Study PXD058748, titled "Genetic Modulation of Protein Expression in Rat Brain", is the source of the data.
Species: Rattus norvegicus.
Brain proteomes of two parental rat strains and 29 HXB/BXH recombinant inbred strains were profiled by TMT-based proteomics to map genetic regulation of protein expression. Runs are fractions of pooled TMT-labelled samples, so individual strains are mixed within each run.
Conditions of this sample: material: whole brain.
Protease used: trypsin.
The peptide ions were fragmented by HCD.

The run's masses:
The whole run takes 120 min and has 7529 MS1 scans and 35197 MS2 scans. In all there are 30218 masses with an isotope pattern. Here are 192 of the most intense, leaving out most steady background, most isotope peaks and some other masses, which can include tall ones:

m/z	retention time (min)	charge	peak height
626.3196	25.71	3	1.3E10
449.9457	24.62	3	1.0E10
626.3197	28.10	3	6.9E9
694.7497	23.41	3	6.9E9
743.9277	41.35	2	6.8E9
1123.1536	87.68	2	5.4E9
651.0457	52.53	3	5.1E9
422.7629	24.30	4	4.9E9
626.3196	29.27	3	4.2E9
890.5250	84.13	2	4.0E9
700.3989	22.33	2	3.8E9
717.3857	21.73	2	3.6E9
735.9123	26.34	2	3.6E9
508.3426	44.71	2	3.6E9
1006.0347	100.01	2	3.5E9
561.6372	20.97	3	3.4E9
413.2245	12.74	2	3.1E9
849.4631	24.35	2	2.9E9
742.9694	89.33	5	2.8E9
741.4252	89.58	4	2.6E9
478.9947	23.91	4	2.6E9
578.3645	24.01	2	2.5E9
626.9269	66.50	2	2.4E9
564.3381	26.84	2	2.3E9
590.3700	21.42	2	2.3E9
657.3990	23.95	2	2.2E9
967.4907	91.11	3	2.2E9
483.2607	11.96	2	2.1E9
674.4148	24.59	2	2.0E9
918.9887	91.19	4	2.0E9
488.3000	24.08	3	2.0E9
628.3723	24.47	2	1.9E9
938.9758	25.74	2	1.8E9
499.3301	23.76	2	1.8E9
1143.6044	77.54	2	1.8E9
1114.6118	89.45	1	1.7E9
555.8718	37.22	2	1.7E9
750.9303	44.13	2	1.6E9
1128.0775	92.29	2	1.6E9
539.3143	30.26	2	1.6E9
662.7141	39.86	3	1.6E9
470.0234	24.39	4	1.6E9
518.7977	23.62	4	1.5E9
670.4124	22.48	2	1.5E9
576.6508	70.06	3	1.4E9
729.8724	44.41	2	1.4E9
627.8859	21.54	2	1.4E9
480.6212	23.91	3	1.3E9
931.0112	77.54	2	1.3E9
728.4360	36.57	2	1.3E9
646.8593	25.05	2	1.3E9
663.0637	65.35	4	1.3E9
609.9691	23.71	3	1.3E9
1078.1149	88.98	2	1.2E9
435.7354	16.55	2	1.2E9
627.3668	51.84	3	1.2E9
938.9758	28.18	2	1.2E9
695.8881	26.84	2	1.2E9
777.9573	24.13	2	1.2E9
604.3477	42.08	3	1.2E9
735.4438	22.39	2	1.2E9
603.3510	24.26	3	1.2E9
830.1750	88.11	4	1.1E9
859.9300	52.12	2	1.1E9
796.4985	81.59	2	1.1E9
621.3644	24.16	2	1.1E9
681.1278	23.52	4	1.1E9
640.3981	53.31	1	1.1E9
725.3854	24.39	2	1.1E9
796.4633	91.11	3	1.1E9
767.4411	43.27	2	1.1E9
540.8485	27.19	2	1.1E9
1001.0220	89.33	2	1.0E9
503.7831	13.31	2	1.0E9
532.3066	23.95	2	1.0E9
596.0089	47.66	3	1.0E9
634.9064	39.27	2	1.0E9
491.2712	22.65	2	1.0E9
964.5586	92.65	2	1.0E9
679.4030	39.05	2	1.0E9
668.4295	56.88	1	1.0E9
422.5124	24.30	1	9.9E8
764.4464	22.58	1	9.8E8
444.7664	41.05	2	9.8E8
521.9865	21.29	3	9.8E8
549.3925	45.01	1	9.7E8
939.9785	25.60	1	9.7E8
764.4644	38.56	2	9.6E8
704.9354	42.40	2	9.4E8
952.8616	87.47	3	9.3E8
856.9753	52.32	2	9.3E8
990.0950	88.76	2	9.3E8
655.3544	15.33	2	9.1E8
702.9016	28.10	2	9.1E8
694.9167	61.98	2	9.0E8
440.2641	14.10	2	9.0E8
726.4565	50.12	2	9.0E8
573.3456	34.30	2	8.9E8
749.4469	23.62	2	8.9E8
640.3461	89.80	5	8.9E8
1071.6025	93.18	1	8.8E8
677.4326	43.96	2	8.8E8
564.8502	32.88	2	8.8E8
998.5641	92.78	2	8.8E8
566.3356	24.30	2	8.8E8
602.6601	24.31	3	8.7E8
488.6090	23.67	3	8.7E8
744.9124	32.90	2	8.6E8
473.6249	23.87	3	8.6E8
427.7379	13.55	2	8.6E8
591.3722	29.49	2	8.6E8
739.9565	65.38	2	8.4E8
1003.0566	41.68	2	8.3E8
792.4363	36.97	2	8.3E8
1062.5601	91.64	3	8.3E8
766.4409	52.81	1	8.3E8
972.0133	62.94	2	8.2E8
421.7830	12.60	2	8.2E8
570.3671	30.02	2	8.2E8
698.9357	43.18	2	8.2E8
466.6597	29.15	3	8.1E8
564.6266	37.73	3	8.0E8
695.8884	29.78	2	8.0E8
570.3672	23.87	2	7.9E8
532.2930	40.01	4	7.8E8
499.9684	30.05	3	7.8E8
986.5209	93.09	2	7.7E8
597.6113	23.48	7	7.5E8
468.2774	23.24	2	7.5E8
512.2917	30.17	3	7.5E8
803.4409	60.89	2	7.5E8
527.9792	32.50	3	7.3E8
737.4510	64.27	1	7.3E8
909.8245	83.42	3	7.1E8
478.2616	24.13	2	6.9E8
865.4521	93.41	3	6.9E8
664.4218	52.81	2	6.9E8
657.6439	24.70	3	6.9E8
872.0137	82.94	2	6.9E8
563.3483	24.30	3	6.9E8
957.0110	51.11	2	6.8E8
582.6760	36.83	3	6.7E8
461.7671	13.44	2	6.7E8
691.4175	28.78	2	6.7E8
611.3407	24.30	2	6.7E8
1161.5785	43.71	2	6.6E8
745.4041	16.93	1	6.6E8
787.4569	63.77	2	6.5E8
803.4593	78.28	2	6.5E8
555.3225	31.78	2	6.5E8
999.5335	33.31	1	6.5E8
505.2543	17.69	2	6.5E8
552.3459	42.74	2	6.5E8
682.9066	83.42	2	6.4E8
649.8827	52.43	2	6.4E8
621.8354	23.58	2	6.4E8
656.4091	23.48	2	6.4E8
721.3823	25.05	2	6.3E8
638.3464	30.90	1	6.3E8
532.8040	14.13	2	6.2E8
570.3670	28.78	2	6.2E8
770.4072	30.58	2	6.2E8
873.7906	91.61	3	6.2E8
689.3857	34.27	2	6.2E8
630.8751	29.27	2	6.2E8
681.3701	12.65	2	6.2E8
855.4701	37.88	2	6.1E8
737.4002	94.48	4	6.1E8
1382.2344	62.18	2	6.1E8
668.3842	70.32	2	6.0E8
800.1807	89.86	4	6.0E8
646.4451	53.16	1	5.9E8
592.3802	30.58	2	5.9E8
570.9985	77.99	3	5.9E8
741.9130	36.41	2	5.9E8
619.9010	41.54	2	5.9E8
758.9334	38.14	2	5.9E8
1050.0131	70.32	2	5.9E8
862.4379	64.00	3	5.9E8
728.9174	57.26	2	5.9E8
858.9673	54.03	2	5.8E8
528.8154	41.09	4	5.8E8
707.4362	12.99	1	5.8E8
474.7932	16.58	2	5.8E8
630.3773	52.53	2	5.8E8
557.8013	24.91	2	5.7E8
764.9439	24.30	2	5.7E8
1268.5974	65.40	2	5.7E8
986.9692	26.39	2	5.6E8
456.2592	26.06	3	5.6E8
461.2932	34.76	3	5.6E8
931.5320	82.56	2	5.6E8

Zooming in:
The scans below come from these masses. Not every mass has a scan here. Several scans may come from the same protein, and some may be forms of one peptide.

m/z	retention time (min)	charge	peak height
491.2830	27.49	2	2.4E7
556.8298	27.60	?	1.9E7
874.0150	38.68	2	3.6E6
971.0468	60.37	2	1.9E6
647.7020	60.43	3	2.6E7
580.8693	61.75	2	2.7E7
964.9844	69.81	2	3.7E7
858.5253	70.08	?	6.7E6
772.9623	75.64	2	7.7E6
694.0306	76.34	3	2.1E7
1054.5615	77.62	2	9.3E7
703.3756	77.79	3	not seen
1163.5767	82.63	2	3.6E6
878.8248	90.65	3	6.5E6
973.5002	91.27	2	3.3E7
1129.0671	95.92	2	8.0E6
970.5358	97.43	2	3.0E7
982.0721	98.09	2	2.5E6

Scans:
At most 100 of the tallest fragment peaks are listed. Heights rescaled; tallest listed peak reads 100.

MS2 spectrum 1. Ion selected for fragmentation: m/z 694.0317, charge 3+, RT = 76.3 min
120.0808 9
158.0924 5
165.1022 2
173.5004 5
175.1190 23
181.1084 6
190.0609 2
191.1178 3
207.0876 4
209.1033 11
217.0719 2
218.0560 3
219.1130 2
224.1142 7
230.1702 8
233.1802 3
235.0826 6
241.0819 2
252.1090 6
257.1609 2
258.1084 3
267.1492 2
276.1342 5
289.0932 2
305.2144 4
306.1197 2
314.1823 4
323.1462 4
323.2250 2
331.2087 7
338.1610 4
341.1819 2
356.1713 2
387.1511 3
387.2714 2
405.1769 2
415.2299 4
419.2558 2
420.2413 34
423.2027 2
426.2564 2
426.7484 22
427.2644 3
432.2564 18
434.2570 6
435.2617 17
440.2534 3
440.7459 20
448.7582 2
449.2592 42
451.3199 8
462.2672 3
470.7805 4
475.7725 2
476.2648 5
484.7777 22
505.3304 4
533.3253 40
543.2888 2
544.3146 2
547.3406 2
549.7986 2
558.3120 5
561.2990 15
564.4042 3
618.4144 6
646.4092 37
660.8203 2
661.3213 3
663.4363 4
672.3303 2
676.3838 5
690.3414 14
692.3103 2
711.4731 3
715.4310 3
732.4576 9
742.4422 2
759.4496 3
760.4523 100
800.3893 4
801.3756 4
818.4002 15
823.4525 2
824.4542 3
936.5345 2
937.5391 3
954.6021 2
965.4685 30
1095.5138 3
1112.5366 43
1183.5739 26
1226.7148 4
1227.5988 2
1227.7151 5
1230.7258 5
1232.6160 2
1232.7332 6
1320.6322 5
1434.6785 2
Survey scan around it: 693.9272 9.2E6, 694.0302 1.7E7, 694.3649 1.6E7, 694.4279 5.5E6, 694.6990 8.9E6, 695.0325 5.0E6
Shortlist:
1. [TMTpro]-DLLNHAFFQEETGVR [99%]
Source protein: Serine/threonine-protein kinase WNK1 (Wnk1, Q9JIH7)
Fragment assignments:
  120.0808 imm F
  158.0924 y1-NH3
  175.1190 y1
  181.1084 internal HA-CO
  191.1178 internal AF-CO
  209.1033 internal HA
  219.1130 internal AF
  224.1142 internal NH-CO
  252.1090 internal NH
  257.1609 y2-NH3
  258.1084 internal QE
  276.1342 internal FQ
  305.2144 cleaved tag
  314.1823 y3-NH3
  323.1462 internal NHA
  331.2087 y3
  356.1713 internal HAF
  387.1511 internal QEE
  405.1769 internal FQE
  415.2299 y4-NH3
  420.2413 b1
  423.2027 internal FFQ
  432.2564 y4
  440.2534 b5-H2O^2
  440.7459 b5-NH3^2
  449.2592 b5^2
  475.7725 b6-H2O^2
  476.2648 b6-NH3^2
  484.7777 b6^2
  505.3304 a2
  533.3253 b2
  543.2888 y5-H2O
  549.7986 b7-NH3^2
  558.3120 b7^2
  561.2990 y5
  618.4144 a3
  646.4092 b3
  660.8203 y11^2
  661.3213 y11^2+i
  672.3303 y6-H2O
  690.3414 y6
  732.4576 a4
  742.4422 b4-H2O
  760.4523 b4
  800.3893 y7-H2O
  801.3756 y7-NH3
  818.4002 y7
  965.4685 y8
  1095.5138 y9-NH3
  1112.5366 y9
  1183.5739 y10
  1320.6322 y11
  1434.6785 y12

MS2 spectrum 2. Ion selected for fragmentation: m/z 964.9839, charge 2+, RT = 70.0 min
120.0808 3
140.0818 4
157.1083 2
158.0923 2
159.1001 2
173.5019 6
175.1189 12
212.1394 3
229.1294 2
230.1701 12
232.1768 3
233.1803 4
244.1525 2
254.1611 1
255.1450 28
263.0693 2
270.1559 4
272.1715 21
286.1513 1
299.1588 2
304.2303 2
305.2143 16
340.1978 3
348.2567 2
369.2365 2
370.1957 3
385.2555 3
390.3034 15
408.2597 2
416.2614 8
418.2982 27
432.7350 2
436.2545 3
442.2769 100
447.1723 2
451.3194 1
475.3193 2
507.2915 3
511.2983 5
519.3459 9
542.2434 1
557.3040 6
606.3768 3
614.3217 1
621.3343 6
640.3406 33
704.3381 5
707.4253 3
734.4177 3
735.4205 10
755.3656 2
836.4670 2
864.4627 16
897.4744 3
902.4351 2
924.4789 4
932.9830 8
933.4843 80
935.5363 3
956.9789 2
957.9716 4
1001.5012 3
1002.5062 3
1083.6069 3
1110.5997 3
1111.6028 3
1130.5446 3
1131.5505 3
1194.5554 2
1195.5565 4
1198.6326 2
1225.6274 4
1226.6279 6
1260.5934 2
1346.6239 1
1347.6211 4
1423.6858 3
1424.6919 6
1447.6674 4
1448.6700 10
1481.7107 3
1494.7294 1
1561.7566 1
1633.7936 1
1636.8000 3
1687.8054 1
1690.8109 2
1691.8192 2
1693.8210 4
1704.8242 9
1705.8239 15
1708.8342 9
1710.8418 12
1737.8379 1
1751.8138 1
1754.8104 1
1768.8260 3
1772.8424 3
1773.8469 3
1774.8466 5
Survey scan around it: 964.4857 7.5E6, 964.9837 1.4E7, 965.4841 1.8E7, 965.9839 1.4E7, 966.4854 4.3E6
Shortlist:
1. [TMTpro]-LTSEEVFDM[Oxidation]DGIPR [99%]
Source protein: Serine/threonine-protein phosphatase 2B catalytic subunit beta isoform (Ppp3cb, P20651)
Fragment assignments:
  120.0808 imm F
  157.1083 y1-H2O
  158.0923 y1-NH3
  175.1189 y1
  254.1611 y2-H2O
  255.1450 y2-NH3
  272.1715 y2
  305.2143 cleaved tag
  385.2555 y3
  390.3034 a1
  418.2982 b1
  442.2769 y4
  447.1723 internal TSEE
  519.3459 b2
  557.3040 y5
  606.3768 b3
  640.3406 y6-CH4SO
  704.3381 y6
  707.4253 a4
  735.4205 b4
  755.3656 y7-CH4SO
  836.4670 a5
  864.4627 b5
  902.4351 y8-CH4SO
  932.9830 prec-CH4SO^2
  1001.5012 y9-CH4SO
  1110.5997 b7
  1111.6028 b7+i
  1130.5446 y10-CH4SO
  1131.5505 y10-CH4SO+i
  1194.5554 y10
  1225.6274 b8
  1226.6279 b8+i
  1346.6239 y12-CH4SO
  1423.6858 b10-CH4SO
  1447.6674 y13-CH4SO

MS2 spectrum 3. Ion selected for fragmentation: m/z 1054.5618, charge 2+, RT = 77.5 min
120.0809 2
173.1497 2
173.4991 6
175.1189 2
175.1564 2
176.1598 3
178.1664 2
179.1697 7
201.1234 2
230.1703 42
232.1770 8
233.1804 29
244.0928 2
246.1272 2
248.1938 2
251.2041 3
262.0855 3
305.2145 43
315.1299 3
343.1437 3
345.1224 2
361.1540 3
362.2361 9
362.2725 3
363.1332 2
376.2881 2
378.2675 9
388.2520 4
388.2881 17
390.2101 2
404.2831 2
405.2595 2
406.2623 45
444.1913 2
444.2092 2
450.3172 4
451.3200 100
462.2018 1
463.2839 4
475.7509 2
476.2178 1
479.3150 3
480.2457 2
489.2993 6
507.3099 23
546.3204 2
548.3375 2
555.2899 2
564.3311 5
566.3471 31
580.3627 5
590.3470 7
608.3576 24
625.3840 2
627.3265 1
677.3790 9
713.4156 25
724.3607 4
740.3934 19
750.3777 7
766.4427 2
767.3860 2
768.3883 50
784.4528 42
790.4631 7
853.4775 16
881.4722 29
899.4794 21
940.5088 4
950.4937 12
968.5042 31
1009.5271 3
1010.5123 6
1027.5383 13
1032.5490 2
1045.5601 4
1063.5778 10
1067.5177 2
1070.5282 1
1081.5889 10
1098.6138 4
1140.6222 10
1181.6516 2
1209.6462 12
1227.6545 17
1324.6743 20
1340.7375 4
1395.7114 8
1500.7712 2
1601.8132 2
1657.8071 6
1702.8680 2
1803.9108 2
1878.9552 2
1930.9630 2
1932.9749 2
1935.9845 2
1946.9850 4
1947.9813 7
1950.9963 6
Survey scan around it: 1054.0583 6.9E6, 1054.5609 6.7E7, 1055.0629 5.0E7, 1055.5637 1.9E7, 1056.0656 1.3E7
Shortlist:
1. [TMTpro]-TTTC[Carbamidomethyl]ISLQDAFDK[TMTpro] [99%]
Source protein: WD repeat-containing protein 7 (Wdr7, Q9ERH3)
Fragment assignments:
  120.0809 imm F
  201.1234 internal IS
  244.0928 internal QD
  262.0855 internal TC[Carbamidomethyl]
  305.2145 cleaved tag
  315.1299 internal QDA
  343.1437 internal C[Carbamidomethyl]IS-H2O
  345.1224 internal TTC[Carbamidomethyl]-H2O
  361.1540 internal C[Carbamidomethyl]IS
  363.1332 internal TTC[Carbamidomethyl]
  378.2675 a1
  406.2623 b1
  444.2092 internal SLQD
  451.3200 y1
  462.2018 internal TC[Carbamidomethyl]IS
  476.2178 internal TTC[Carbamidomethyl]I
  479.3150 a2
  489.2993 b2-H2O
  507.3099 b2
  548.3375 y2-H2O
  566.3471 y2
  580.3627 a3
  590.3470 b3-H2O
  608.3576 b3
  713.4156 y3
  740.3934 a4
  750.3777 b4-H2O
  766.4427 y4-H2O
  768.3883 b4
  784.4528 y4
  853.4775 a5
  881.4722 b5
  899.4794 y5
  940.5088 a6
  950.4937 b6-H2O
  968.5042 b6
  1009.5271 y6-H2O
  1010.5123 y6-NH3
  1027.5383 y6
  1045.5601 prec-H2O^2
  1063.5778 b7-H2O
  1081.5889 b7
  1140.6222 y7
  1181.6516 a8
  1209.6462 b8
  1227.6545 y8
  1324.6743 b9
  1340.7375 y9
  1395.7114 b10
  1500.7712 y10
  1601.8132 y11
  1657.8071 b12
  1702.8680 y12

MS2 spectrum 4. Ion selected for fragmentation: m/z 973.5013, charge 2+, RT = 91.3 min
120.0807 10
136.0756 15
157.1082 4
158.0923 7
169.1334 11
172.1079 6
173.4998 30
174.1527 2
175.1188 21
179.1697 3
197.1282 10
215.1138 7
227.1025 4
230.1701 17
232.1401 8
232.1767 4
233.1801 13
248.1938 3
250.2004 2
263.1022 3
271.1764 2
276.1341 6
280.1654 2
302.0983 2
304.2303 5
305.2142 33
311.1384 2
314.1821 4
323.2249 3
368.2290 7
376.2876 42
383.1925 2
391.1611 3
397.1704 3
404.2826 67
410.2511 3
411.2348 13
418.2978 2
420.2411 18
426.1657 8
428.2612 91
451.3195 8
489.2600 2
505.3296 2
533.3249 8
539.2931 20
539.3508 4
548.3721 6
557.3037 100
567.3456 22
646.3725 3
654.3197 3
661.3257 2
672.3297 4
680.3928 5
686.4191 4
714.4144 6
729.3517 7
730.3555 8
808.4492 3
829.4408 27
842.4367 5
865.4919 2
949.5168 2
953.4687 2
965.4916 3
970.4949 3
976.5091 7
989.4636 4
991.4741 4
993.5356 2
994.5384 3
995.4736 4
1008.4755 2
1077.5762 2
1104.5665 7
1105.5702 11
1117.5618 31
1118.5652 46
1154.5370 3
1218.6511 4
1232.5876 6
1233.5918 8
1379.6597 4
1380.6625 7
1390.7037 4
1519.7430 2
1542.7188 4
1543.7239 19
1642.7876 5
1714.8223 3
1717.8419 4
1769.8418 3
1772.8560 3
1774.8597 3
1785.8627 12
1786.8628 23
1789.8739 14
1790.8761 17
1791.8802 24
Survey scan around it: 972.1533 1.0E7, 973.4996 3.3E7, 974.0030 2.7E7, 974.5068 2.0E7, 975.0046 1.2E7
Shortlist:
1. [TMTpro]-VYFDFQIGDEPVGR [99%]
Source protein: Peptidyl-prolyl cis-trans isomerase B (Ppib, P24368)
Fragment assignments:
  120.0807 imm F
  136.0756 imm Y
  157.1082 y1-H2O
  158.0923 y1-NH3
  169.1334 internal PV-CO
  175.1188 y1
  197.1282 internal PV
  215.1138 y2-NH3
  227.1025 internal EP
  232.1401 y2
  263.1022 internal FD
  276.1341 internal FQ
  302.0983 internal GDE
  305.2142 cleaved tag
  311.1384 internal YF
  314.1821 y3-NH3
  376.2876 a1
  383.1925 internal EPVG
  391.1611 internal DFQ
  404.2826 b1
  410.2511 y4-H2O
  411.2348 y4-NH3
  426.1657 internal YFD
  428.2612 y4
  539.2931 y5-H2O
  539.3508 a2
  557.3037 y5
  567.3456 b2
  654.3197 y6-H2O
  672.3297 y6
  686.4191 a3
  714.4144 b3
  729.3517 y7
  829.4408 b4
  842.4367 y8
  953.4687 y9-NH3
  970.4949 y9
  976.5091 b5
  1104.5665 b6
  1117.5618 y10
  1232.5876 y11
  1233.5918 y11+i
  1379.6597 y12
  1542.7188 y13

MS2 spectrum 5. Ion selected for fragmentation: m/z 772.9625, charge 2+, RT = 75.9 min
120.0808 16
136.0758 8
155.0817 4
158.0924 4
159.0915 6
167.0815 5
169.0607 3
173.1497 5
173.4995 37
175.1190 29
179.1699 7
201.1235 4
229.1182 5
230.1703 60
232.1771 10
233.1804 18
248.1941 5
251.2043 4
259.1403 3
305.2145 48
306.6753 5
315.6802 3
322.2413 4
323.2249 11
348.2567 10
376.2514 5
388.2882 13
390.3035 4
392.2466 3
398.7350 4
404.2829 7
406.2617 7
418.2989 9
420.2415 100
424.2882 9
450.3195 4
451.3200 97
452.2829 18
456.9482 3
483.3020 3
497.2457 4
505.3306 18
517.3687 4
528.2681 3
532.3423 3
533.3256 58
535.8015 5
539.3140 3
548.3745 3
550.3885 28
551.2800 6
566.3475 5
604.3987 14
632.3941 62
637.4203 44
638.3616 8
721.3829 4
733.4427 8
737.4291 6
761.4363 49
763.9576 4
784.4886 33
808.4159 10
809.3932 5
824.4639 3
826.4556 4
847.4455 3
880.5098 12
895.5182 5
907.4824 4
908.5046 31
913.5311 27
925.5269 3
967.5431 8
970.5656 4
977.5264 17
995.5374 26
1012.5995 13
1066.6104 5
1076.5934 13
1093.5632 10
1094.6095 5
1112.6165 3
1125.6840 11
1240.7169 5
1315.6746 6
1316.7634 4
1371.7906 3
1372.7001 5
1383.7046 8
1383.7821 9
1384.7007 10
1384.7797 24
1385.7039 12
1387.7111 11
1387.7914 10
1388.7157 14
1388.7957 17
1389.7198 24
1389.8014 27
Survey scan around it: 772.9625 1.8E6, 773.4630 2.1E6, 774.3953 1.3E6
Shortlist:
1. [TMTpro]-DLVEFSVK[TMTpro] [99%]
Source protein: Lariat debranching enzyme (Dbr1, A6I2E0)
Fragment assignments:
  120.0808 imm F
  201.1235 internal VE-CO
  229.1182 internal VE
  305.2145 cleaved tag
  392.2466 a1
  420.2415 b1
  451.3200 y1
  505.3306 a2
  533.3256 b2
  550.3885 y2
  604.3987 a3
  632.3941 b3
  637.4203 y3
  733.4427 a4
  761.4363 b4
  763.9576 prec-H2O^2
  784.4886 y4
  880.5098 a5
  895.5182 y5-H2O
  908.5046 b5
  913.5311 y5
  967.5431 a6
  977.5264 b6-H2O
  995.5374 b6
  1012.5995 y6
  1066.6104 a7
  1076.5934 b7-H2O
  1094.6095 b7
  1125.6840 y7

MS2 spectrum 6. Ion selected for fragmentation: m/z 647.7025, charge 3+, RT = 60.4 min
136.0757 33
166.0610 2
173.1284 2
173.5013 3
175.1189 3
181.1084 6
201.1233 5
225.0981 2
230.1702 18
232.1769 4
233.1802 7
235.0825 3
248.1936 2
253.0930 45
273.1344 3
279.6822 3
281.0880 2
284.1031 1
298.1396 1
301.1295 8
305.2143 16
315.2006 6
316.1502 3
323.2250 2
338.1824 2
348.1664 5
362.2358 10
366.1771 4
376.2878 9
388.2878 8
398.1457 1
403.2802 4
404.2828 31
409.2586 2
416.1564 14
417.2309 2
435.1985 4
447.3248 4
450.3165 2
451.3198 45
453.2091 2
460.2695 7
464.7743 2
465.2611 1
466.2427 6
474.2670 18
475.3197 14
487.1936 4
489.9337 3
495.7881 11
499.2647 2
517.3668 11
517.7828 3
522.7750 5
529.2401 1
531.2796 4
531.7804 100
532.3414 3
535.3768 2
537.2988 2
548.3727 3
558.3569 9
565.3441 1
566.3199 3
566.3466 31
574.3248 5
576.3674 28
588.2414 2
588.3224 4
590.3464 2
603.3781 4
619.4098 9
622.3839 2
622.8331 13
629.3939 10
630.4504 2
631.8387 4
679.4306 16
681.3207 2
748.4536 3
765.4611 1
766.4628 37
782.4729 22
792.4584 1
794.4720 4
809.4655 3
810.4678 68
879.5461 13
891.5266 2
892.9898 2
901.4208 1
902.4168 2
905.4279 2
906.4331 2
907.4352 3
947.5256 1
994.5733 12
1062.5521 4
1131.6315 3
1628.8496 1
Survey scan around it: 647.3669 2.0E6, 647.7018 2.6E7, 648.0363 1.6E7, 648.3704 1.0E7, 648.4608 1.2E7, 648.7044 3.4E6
Shortlist:
1. [TMTpro]-GLTAYHDISLDK[TMTpro] [99%]
Source protein: Integral membrane protein 2C (Itm2c, Q5PQL7)
Fragment assignments:
  136.0757 imm Y
  173.1284 internal IS-CO
  201.1233 internal IS
  225.0981 internal HD-CO
  253.0930 internal HD
  273.1344 internal YH-CO
  298.1396 internal DIS-H2O
  301.1295 internal YH
  305.2143 cleaved tag
  316.1502 internal DIS
  362.2358 b1
  366.1771 internal HDI
  416.1564 internal YHD
  447.3248 a2
  451.3198 y1
  453.2091 internal HDIS
  465.2611 b6-H2O^2
  474.2670 b6^2
  475.3197 b2
  487.1936 internal AYHD
  522.7750 b7-H2O^2
  529.2401 internal YHDI
  531.7804 b7^2
  548.3727 a3
  558.3569 b3-H2O
  566.3199 y7^2
  566.3466 y2
  576.3674 b3
  588.3224 b8^2
  622.8331 b9-H2O^2
  629.3939 b4-H2O
  631.8387 b9^2
  679.4306 y3
  748.4536 y4-H2O
  766.4628 y4
  782.4729 a5
  792.4584 b5-H2O
  810.4678 b5
  879.5461 y5
  947.5256 b6
  994.5733 y6
  1062.5521 b7
  1131.6315 y7

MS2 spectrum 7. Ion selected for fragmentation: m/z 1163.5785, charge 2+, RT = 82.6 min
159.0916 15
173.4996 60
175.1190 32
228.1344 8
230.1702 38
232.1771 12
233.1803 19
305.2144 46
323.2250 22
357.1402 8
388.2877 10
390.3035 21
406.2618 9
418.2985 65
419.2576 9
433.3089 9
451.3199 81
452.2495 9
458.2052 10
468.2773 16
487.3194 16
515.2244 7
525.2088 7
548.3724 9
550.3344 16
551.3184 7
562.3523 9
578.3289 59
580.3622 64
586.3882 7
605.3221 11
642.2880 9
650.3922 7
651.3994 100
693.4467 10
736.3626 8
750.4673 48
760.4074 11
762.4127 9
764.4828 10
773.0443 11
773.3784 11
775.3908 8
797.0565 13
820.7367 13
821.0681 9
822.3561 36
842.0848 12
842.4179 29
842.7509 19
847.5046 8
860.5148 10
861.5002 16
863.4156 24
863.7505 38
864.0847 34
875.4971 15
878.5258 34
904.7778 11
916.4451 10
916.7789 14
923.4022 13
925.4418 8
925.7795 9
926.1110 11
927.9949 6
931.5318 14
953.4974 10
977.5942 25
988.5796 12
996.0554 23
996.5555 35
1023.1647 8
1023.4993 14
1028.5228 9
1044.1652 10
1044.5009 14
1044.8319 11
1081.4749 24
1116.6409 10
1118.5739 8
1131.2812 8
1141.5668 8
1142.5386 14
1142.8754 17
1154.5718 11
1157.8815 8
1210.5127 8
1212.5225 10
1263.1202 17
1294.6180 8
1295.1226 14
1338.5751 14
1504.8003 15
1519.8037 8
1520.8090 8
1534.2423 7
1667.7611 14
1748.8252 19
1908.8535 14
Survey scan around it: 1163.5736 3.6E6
Shortlist:
1. [TMTpro]-LC[Carbamidomethyl]PSLLQESATPC[Carbamidomethyl]AFGDR [99%]
Source protein: tRNA-dihydrouridine(47) synthase [NAD(P)(+)]-like (Dus3l, Q3KRC5)
Fragment assignments:
  175.1190 y1
  305.2144 cleaved tag
  390.3035 a1
  418.2985 b1
  458.2052 internal C[Carbamidomethyl]PSL
  550.3344 a2
  578.3289 b2
  762.4127 b4
  822.3561 y7
  847.5046 a5
  875.4971 b5
  923.4022 y8
  988.5796 b6
  1081.4749 y10
  1116.6409 b7
  1154.5718 prec-H2O^2
  1210.5127 y11
  1338.5751 y12
  1504.8003 b11
  1748.8252 y16
  1908.8535 y17

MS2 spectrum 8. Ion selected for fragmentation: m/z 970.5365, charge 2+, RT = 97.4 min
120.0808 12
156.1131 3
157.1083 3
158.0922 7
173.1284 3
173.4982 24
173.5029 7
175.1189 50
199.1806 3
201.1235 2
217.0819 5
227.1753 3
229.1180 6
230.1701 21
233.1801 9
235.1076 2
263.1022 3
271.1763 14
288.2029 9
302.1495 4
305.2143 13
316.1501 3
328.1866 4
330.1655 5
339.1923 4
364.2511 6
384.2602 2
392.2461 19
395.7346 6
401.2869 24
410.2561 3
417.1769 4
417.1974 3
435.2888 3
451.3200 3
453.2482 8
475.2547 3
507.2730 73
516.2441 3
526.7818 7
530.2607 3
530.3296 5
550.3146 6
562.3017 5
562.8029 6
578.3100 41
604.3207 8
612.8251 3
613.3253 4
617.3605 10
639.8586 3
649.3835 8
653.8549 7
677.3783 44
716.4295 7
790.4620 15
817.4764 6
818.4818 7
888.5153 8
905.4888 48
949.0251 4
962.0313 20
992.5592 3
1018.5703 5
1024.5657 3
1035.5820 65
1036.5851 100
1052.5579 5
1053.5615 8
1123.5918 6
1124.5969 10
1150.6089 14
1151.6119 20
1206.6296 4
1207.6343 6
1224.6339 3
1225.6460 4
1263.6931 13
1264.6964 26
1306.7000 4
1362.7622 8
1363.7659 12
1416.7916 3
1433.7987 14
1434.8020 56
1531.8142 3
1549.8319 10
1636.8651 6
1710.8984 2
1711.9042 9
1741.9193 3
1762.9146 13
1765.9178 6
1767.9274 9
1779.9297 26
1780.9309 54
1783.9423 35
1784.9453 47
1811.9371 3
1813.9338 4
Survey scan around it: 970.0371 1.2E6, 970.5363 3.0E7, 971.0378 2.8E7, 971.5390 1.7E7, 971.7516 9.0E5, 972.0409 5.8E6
Shortlist:
1. [TMTpro]-SDAVLDFATVSEILR [99%]
Source protein: Metal transporter (Cnnm1, A0A8I6G7K3)
Fragment assignments:
  120.0808 imm F
  157.1083 y1-H2O
  158.0922 y1-NH3
  173.1284 internal TV-CO
  175.1189 y1
  199.1806 internal IL-CO
  201.1235 internal TV
  217.0819 internal SE
  227.1753 internal IL
  229.1180 internal LD
  235.1076 internal DF-CO
  263.1022 internal DF
  271.1763 y2-NH3
  288.2029 y2
  305.2143 cleaved tag
  316.1501 internal VSE
  328.1866 internal VLD
  330.1655 internal SEI
  364.2511 a1
  384.2602 y3-NH3
  392.2461 b1
  401.2869 y3
  417.1974 internal TVSE
  475.2547 internal VLDF
  507.2730 b2
  530.3296 y4
  550.3146 a3
  578.3100 b3
  617.3605 y5
  649.3835 a4
  677.3783 b4
  716.4295 y6
  790.4620 b5
  817.4764 y7
  888.5153 y8
  905.4888 b6
  962.0313 prec-NH3^2
  1024.5657 a7
  1035.5820 y9
  1052.5579 b7
  1123.5918 b8
  1150.6089 y10
  1151.6119 y10+i
  1206.6296 b9-H2O
  1224.6339 b9
  1225.6460 b9+i
  1263.6931 y11
  1362.7622 y12
  1363.7659 y12+i
  1433.7987 y13

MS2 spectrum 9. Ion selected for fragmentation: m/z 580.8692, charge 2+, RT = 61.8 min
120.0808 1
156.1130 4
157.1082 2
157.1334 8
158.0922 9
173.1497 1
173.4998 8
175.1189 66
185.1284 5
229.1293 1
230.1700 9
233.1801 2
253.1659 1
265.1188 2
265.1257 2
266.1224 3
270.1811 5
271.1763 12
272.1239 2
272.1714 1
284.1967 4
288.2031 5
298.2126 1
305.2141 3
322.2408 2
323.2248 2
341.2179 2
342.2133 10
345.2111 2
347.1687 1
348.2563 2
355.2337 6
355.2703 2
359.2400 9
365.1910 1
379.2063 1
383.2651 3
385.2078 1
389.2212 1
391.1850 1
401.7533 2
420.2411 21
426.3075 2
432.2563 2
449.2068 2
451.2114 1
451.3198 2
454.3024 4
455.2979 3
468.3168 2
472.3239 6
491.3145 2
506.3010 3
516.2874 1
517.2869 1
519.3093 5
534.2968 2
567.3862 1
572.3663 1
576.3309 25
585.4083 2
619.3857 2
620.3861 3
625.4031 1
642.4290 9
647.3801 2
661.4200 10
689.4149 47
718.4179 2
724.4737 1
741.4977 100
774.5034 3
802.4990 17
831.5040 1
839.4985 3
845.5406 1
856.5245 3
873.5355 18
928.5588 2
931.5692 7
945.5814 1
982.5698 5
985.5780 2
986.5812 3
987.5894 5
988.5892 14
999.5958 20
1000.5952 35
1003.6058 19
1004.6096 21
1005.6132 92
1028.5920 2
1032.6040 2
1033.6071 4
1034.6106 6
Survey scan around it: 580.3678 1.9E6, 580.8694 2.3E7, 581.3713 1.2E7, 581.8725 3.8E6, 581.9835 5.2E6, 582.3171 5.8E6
Shortlist:
1. [TMTpro]-EAALIALR [95%]
Source protein: ATPase family, AAA domain containing 2B (Atad2b, A0A0G2JX30)
Fragment assignments:
  157.1082 y1-H2O
  158.0922 y1-NH3
  175.1189 y1
  271.1763 y2-NH3
  288.2031 y2
  298.2126 internal ALI
  305.2141 cleaved tag
  342.2133 y3-NH3
  359.2400 y3
  455.2979 y4-NH3
  472.3239 y4
  576.3309 b3
  585.4083 y5
  661.4200 a4
  689.4149 b4
  774.5034 a5
  802.4990 b5
  845.5406 a6
  873.5355 b6

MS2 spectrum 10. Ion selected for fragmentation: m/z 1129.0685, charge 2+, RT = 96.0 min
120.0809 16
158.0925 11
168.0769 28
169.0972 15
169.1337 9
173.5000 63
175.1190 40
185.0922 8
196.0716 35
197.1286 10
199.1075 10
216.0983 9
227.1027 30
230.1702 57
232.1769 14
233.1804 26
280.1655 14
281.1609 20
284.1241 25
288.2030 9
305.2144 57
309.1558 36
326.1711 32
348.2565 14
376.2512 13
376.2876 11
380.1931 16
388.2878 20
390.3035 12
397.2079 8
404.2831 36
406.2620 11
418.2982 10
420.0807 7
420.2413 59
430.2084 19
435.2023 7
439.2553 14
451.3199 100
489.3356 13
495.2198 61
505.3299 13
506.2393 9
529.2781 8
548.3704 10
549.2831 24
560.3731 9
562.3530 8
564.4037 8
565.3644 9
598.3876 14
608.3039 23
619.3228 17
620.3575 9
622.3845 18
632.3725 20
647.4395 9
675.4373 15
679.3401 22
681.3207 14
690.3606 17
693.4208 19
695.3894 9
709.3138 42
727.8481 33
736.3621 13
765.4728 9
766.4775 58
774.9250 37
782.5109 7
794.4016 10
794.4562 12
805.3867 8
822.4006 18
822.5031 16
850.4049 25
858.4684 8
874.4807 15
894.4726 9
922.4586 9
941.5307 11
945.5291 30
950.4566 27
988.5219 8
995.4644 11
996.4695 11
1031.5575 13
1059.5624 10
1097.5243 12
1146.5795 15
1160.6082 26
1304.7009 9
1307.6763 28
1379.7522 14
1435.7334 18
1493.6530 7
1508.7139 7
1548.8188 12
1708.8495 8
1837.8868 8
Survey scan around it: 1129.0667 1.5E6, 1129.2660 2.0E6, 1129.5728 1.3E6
Shortlist:
1. [TMTpro]-DEC[Carbamidomethyl]LQFTANALALAMER [99%]
Source protein: Proteasome subunit beta type-6 (Psmb6, P28073)
Fragment assignments:
  120.0809 imm F
  158.0925 y1-NH3
  175.1190 y1
  305.2144 cleaved tag
  420.2413 b1
  435.2023 y3
  506.2393 y4
  549.2831 b2
  619.3228 y5
  681.3207 a3
  690.3606 y6
  709.3138 b3
  794.4016 a4
  822.4006 b4
  874.4807 y8
  922.4586 a5
  950.4566 b5
  988.5219 y9
  1059.5624 y10
  1097.5243 b6
  1160.6082 y11
  1307.6763 y12
  1435.7334 y13
  1548.8188 y14
  1708.8495 y15
  1837.8868 y16

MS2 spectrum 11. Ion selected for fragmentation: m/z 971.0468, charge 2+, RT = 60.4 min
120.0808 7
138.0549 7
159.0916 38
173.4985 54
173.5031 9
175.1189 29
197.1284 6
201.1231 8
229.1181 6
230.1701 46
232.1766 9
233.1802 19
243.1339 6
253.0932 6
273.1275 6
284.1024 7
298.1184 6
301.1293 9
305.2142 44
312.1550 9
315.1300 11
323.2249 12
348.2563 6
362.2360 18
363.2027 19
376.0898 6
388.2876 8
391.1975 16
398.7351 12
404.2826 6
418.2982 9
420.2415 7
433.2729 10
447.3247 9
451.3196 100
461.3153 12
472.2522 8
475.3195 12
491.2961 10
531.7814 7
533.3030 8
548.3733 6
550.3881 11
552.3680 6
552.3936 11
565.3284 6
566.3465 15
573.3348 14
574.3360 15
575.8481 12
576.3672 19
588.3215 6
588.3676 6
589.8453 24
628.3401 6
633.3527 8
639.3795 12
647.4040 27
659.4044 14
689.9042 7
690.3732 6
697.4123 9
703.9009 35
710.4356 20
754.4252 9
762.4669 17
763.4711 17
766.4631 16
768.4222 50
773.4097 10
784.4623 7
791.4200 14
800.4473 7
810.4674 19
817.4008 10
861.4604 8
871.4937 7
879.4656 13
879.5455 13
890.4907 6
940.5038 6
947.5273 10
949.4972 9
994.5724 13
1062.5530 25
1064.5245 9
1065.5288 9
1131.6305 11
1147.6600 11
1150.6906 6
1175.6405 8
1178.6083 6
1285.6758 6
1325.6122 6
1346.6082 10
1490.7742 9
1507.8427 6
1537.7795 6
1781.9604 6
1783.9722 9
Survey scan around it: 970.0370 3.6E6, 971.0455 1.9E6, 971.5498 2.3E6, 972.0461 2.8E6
The same neutral mass as scan 6, at another charge and at about the same time. The peaks in common include scan 6's b7^2, b8^2, y1, y2, y4, y5, y6 and y7.
Shortlist:
1. [TMTpro]-GLTAYHDISLDK[TMTpro] [99%]
Source protein: Integral membrane protein 2C (Itm2c, Q5PQL7)
Fragment assignments:
  305.2142 cleaved tag
  362.2360 b1
  447.3247 a2
  451.3196 y1
  475.3195 b2
  531.7814 b7^2
  548.3733 a3
  566.3465 y2
  576.3672 b3
  588.3215 b8^2
  647.4040 b4
  766.4631 y4
  810.4674 b5
  879.5455 y5
  947.5273 b6
  994.5724 y6
  1062.5530 b7
  1131.6305 y7
  1175.6405 b8
  1490.7742 b11

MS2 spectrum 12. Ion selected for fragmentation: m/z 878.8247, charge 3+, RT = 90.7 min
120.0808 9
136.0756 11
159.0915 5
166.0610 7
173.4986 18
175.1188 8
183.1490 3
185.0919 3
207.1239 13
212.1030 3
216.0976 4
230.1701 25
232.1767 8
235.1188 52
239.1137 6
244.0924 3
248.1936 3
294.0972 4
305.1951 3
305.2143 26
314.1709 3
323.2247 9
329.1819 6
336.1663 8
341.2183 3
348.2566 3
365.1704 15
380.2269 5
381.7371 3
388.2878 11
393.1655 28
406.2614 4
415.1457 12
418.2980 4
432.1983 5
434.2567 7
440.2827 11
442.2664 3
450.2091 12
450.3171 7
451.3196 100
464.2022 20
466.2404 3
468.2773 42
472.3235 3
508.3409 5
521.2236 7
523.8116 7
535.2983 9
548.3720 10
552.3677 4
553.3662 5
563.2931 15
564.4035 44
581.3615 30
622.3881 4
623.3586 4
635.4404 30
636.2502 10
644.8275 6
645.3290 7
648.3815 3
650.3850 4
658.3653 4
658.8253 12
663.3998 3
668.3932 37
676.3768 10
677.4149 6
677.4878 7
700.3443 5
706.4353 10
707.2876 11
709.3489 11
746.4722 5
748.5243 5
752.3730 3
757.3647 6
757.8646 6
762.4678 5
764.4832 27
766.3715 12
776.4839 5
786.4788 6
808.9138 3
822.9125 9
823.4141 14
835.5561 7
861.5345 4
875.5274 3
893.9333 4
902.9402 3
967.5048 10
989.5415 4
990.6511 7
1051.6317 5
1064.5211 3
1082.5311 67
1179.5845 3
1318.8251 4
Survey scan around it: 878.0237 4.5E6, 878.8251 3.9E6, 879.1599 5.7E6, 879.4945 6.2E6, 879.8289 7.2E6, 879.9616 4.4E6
Shortlist:
1. [TMTpro]-YISPSDDPHTNLLIEAIK[TMTpro] [99%]
Source protein: Intraflagellar transport 88 (Ift88, A0A096MK92)
Fragment assignments:
  136.0756 imm Y
  185.0919 internal SP
  207.1239 internal PH-CO
  216.0976 internal TN
  235.1188 internal PH
  239.1137 internal HT
  305.2143 cleaved tag
  314.1709 internal IEA
  329.1819 internal TNL
  336.1663 internal PHT
  341.2183 internal NLL
  415.1457 internal PSDD
  440.2827 a1
  442.2664 internal TNLL
  450.2091 internal PHTN
  451.3196 y1
  466.2404 internal HTNL
  468.2773 b1
  552.3677 y7^2
  553.3662 a2
  563.2931 internal PHTNL
  564.4035 y2
  581.3615 b2
  635.4404 y3
  650.3850 b3-H2O
  658.8253 b9^2
  668.3932 b3
  676.3768 internal PHTNLL
  700.3443 b10-H2O^2
  709.3489 b10^2
  746.4722 y4-H2O
  757.3647 b11-H2O^2
  757.8646 b11-NH3^2
  764.4832 y4
  766.3715 b11^2
  822.9125 b12^2
  823.4141 b12^2+i
  967.5048 b6
  990.6511 y6
  1064.5211 b7-H2O
  1082.5311 b7
  1179.5845 b8
  1318.8251 y9

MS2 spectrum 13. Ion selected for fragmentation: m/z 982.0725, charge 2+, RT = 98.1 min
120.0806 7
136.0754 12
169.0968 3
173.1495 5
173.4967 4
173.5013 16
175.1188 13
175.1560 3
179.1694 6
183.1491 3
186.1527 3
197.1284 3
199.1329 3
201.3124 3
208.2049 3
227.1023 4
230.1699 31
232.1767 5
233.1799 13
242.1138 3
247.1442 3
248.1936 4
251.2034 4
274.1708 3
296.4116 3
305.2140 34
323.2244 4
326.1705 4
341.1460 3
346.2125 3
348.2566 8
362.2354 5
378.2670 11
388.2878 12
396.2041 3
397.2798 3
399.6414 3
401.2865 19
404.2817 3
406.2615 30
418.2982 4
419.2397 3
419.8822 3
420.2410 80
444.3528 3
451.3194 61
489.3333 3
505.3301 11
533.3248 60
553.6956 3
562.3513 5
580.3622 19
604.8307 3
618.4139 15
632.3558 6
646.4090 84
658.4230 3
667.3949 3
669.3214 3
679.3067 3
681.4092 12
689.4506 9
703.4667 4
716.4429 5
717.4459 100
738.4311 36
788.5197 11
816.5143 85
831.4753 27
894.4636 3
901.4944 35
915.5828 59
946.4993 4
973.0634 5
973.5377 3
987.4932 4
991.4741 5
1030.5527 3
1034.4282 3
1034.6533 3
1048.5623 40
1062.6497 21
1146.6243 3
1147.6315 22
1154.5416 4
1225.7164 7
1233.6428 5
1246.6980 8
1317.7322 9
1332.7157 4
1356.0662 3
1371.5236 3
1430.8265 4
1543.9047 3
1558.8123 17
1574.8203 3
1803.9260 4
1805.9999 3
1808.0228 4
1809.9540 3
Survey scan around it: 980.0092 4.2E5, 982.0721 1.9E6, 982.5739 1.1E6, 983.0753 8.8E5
Shortlist:
1. [TMTpro]-DLLAVVFYGTEK[TMTpro] [99%]
Source protein: X-ray repair cross-complementing protein 6 (G22p1, Q8VIB1)
Fragment assignments:
  120.0806 imm F
  136.0754 imm Y
  247.1442 internal VF
  305.2140 cleaved tag
  346.2125 internal VVF
  397.2798 internal LLAV
  420.2410 b1
  451.3194 y1
  505.3301 a2
  533.3248 b2
  562.3513 y2-H2O
  580.3622 y2
  618.4139 a3
  646.4090 b3
  681.4092 y3
  689.4506 a4
  717.4459 b4
  738.4311 y4
  788.5197 a5
  816.5143 b5
  901.4944 y5
  915.5828 b6
  973.0634 prec-H2O^2
  1030.5527 y6-H2O
  1034.6533 a7
  1048.5623 y6
  1062.6497 b7
  1147.6315 y7
  1225.7164 b8
  1246.6980 y8
  1317.7322 y9
  1430.8265 y10
  1543.9047 y11
Likely co-fragmented peptide: [TMTpro]-TPEVSTVDAMLDLIR, charge 2, m/z 982.54; its peaks: y1 175.1188, y3 401.2865, b3 632.3558, y7 831.4753, y8 946.4993, y10 1146.6243, y11 1233.6428, y12 1332.7157, y14 1558.8123

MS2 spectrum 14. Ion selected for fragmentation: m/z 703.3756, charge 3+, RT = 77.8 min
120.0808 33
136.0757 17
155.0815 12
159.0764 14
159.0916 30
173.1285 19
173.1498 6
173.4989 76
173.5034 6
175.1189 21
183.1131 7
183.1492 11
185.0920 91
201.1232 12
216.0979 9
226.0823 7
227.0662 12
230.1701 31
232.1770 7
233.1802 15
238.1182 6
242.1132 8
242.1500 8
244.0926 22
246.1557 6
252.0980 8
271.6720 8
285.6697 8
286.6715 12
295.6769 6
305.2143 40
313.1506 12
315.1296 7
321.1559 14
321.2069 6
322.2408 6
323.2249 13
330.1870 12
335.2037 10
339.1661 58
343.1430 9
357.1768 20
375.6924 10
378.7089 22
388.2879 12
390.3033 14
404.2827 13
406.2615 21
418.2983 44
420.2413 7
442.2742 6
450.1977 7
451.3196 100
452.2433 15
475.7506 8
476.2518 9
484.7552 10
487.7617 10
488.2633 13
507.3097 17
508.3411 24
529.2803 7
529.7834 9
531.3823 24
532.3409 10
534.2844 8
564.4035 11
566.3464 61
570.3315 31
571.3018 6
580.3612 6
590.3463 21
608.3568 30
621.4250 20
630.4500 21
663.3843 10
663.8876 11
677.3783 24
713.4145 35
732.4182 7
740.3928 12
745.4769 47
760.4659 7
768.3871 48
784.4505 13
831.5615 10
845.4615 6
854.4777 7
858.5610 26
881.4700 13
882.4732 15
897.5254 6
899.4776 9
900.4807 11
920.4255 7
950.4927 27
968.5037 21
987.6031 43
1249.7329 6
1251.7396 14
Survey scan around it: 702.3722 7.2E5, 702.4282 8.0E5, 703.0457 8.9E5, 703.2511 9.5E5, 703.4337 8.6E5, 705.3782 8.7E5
Same neutral mass as scan 3, in a different charge state and at about the same time. Recurring here: that scan's b4, b5, b6, y1, y2, y3, y4 and y5.
Shortlist:
1. [TMTpro]-TTTC[Carbamidomethyl]ISLQDAFDK[TMTpro] [99%]
Source protein: WD repeat-containing protein 7 (Wdr7, Q9ERH3)
Fragment assignments:
  120.0808 imm F
  305.2143 cleaved tag
  315.1296 internal QDA
  357.1768 internal LQD
  406.2615 b1
  451.3196 y1
  507.3097 b2
  566.3464 y2
  580.3612 a3
  590.3463 b3-H2O
  608.3568 b3
  713.4145 y3
  740.3928 a4
  768.3871 b4
  784.4505 y4
  881.4700 b5
  899.4776 y5
  950.4927 b6-H2O
  968.5037 b6

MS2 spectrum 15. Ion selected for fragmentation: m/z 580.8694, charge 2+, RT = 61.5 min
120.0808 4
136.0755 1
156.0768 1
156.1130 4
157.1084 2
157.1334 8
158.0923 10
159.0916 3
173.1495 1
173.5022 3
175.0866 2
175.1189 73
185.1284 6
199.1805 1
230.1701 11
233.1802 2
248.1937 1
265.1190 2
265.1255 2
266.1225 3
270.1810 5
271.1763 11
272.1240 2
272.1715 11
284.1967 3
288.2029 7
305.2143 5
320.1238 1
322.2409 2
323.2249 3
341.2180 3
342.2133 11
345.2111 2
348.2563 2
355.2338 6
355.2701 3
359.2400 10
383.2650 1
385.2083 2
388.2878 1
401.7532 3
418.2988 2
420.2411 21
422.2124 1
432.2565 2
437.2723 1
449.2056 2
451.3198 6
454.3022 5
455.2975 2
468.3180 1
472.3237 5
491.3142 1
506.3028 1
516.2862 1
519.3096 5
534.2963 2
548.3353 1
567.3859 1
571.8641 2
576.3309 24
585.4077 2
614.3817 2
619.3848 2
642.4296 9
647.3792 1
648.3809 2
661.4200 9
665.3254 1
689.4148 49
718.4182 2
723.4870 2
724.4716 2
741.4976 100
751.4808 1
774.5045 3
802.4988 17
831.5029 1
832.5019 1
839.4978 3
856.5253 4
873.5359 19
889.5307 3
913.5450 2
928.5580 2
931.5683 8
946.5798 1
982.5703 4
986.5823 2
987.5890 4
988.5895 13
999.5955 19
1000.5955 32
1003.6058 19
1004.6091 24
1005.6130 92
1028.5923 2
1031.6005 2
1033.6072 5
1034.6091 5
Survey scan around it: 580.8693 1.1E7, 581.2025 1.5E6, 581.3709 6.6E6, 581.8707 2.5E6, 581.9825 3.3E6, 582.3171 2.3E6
The same precursor as scan 9 and at about the same time. The peaks in common include that scan's b4, b5, b6, y1, y2, y3, y4 and y5.
Shortlist:
1. [TMTpro]-EAALIALR [95%]
Source protein: ATPase family, AAA domain containing 2B (Atad2b, A0A0G2JX30)
Fragment assignments:
  157.1084 y1-H2O
  158.0923 y1-NH3
  175.1189 y1
  271.1763 y2-NH3
  288.2029 y2
  305.2143 cleaved tag
  342.2133 y3-NH3
  359.2400 y3
  455.2975 y4-NH3
  472.3237 y4
  548.3353 a3
  571.8641 prec-H2O^2
  576.3309 b3
  585.4077 y5
  661.4200 a4
  689.4148 b4
  774.5045 a5
  802.4988 b5
  873.5359 b6

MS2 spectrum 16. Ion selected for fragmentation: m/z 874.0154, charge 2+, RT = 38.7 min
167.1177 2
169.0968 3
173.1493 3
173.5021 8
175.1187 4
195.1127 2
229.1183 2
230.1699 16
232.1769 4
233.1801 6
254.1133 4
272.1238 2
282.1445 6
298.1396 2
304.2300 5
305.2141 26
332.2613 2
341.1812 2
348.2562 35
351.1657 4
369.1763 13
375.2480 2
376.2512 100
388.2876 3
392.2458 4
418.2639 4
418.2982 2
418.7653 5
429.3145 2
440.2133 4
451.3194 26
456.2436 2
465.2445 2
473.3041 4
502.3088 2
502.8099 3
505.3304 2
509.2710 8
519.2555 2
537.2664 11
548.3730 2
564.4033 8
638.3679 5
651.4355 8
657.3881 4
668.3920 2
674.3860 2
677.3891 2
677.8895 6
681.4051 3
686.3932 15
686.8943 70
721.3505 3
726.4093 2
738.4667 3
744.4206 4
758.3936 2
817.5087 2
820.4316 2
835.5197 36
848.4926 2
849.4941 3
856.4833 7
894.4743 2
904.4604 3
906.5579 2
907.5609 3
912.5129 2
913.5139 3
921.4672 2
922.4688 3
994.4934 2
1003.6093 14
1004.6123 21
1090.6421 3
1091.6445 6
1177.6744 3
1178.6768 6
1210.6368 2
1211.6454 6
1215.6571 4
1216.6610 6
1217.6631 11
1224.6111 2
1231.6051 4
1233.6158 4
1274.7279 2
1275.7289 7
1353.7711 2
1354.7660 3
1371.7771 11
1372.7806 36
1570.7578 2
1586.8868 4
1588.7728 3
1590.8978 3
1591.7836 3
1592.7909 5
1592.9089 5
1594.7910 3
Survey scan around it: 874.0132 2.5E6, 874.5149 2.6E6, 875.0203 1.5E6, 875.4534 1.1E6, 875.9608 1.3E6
Shortlist:
1. [TMTpro]-APPSSPAPSSLK[TMTpro] [99%]
Source protein: SURP and G-patch domain-containing protein 1 (Sugp1, Q68FU8)
Fragment assignments:
  167.1177 internal PP-CO
  169.0968 internal PA
  195.1127 internal PP
  254.1133 internal PSS-H2O
  272.1238 internal PSS
  282.1445 internal PPS
  305.2141 cleaved tag
  348.2562 a1
  369.1763 internal PPSS
  376.2512 b1
  440.2133 internal PSSPA
  451.3194 y1
  473.3041 b2
  502.3088 y7^2
  537.2664 internal PPSSPA
  564.4033 y2
  651.4355 y3
  657.3881 b4
  677.3891 y11-H2O^2
  686.3932 y11^2
  726.4093 b5-H2O
  738.4667 y4
  744.4206 b5
  817.5087 y5-H2O
  835.5197 y5
  906.5579 y6
  912.5129 b7
  1003.6093 y7
  1090.6421 y8
  1177.6744 y9
  1274.7279 y10
  1353.7711 y11-H2O
  1354.7660 y11-H2O+i
  1371.7771 y11

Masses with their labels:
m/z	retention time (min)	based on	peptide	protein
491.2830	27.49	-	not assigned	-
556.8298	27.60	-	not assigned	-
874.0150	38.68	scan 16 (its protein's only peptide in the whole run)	[TMTpro]-APPSSPAPSSLK[TMTpro]	Sugp1 (rests on one peptide)
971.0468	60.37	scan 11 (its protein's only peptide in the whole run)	[TMTpro]-GLTAYHDISLDK[TMTpro]	Itm2c (rests on one peptide)
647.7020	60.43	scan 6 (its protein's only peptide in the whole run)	[TMTpro]-GLTAYHDISLDK[TMTpro]	Itm2c (rests on one peptide)
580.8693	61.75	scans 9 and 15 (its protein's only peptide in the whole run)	[TMTpro]-EAALIALR	Atad2b (rests on one peptide)
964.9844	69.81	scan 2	[TMTpro]-LTSEEVFDM[Oxidation]DGIPR	Ppp3cb
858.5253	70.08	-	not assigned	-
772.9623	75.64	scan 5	[TMTpro]-DLVEFSVK[TMTpro]	Dbr1
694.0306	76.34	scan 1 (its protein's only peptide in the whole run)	[TMTpro]-DLLNHAFFQEETGVR	Wnk1 (rests on one peptide)
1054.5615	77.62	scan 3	[TMTpro]-TTTC[Carbamidomethyl]ISLQDAFDK[TMTpro]	Wdr7
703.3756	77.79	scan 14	[TMTpro]-TTTC[Carbamidomethyl]ISLQDAFDK[TMTpro]	Wdr7
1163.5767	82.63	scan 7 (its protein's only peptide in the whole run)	[TMTpro]-LC[Carbamidomethyl]PSLLQESATPC[Carbamidomethyl]AFGDR	Dus3l (rests on one peptide)
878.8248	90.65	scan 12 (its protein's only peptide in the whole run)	[TMTpro]-YISPSDDPHTNLLIEAIK[TMTpro]	Ift88 (rests on one peptide)
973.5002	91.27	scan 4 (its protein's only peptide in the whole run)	[TMTpro]-VYFDFQIGDEPVGR	Ppib (rests on one peptide)
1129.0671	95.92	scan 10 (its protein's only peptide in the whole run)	[TMTpro]-DEC[Carbamidomethyl]LQFTANALALAMER	Psmb6 (rests on one peptide)
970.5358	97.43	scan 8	[TMTpro]-SDAVLDFATVSEILR	Cnnm1
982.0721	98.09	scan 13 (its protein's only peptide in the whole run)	[TMTpro]-DLLAVVFYGTEK[TMTpro]	G22p1 (rests on one peptide)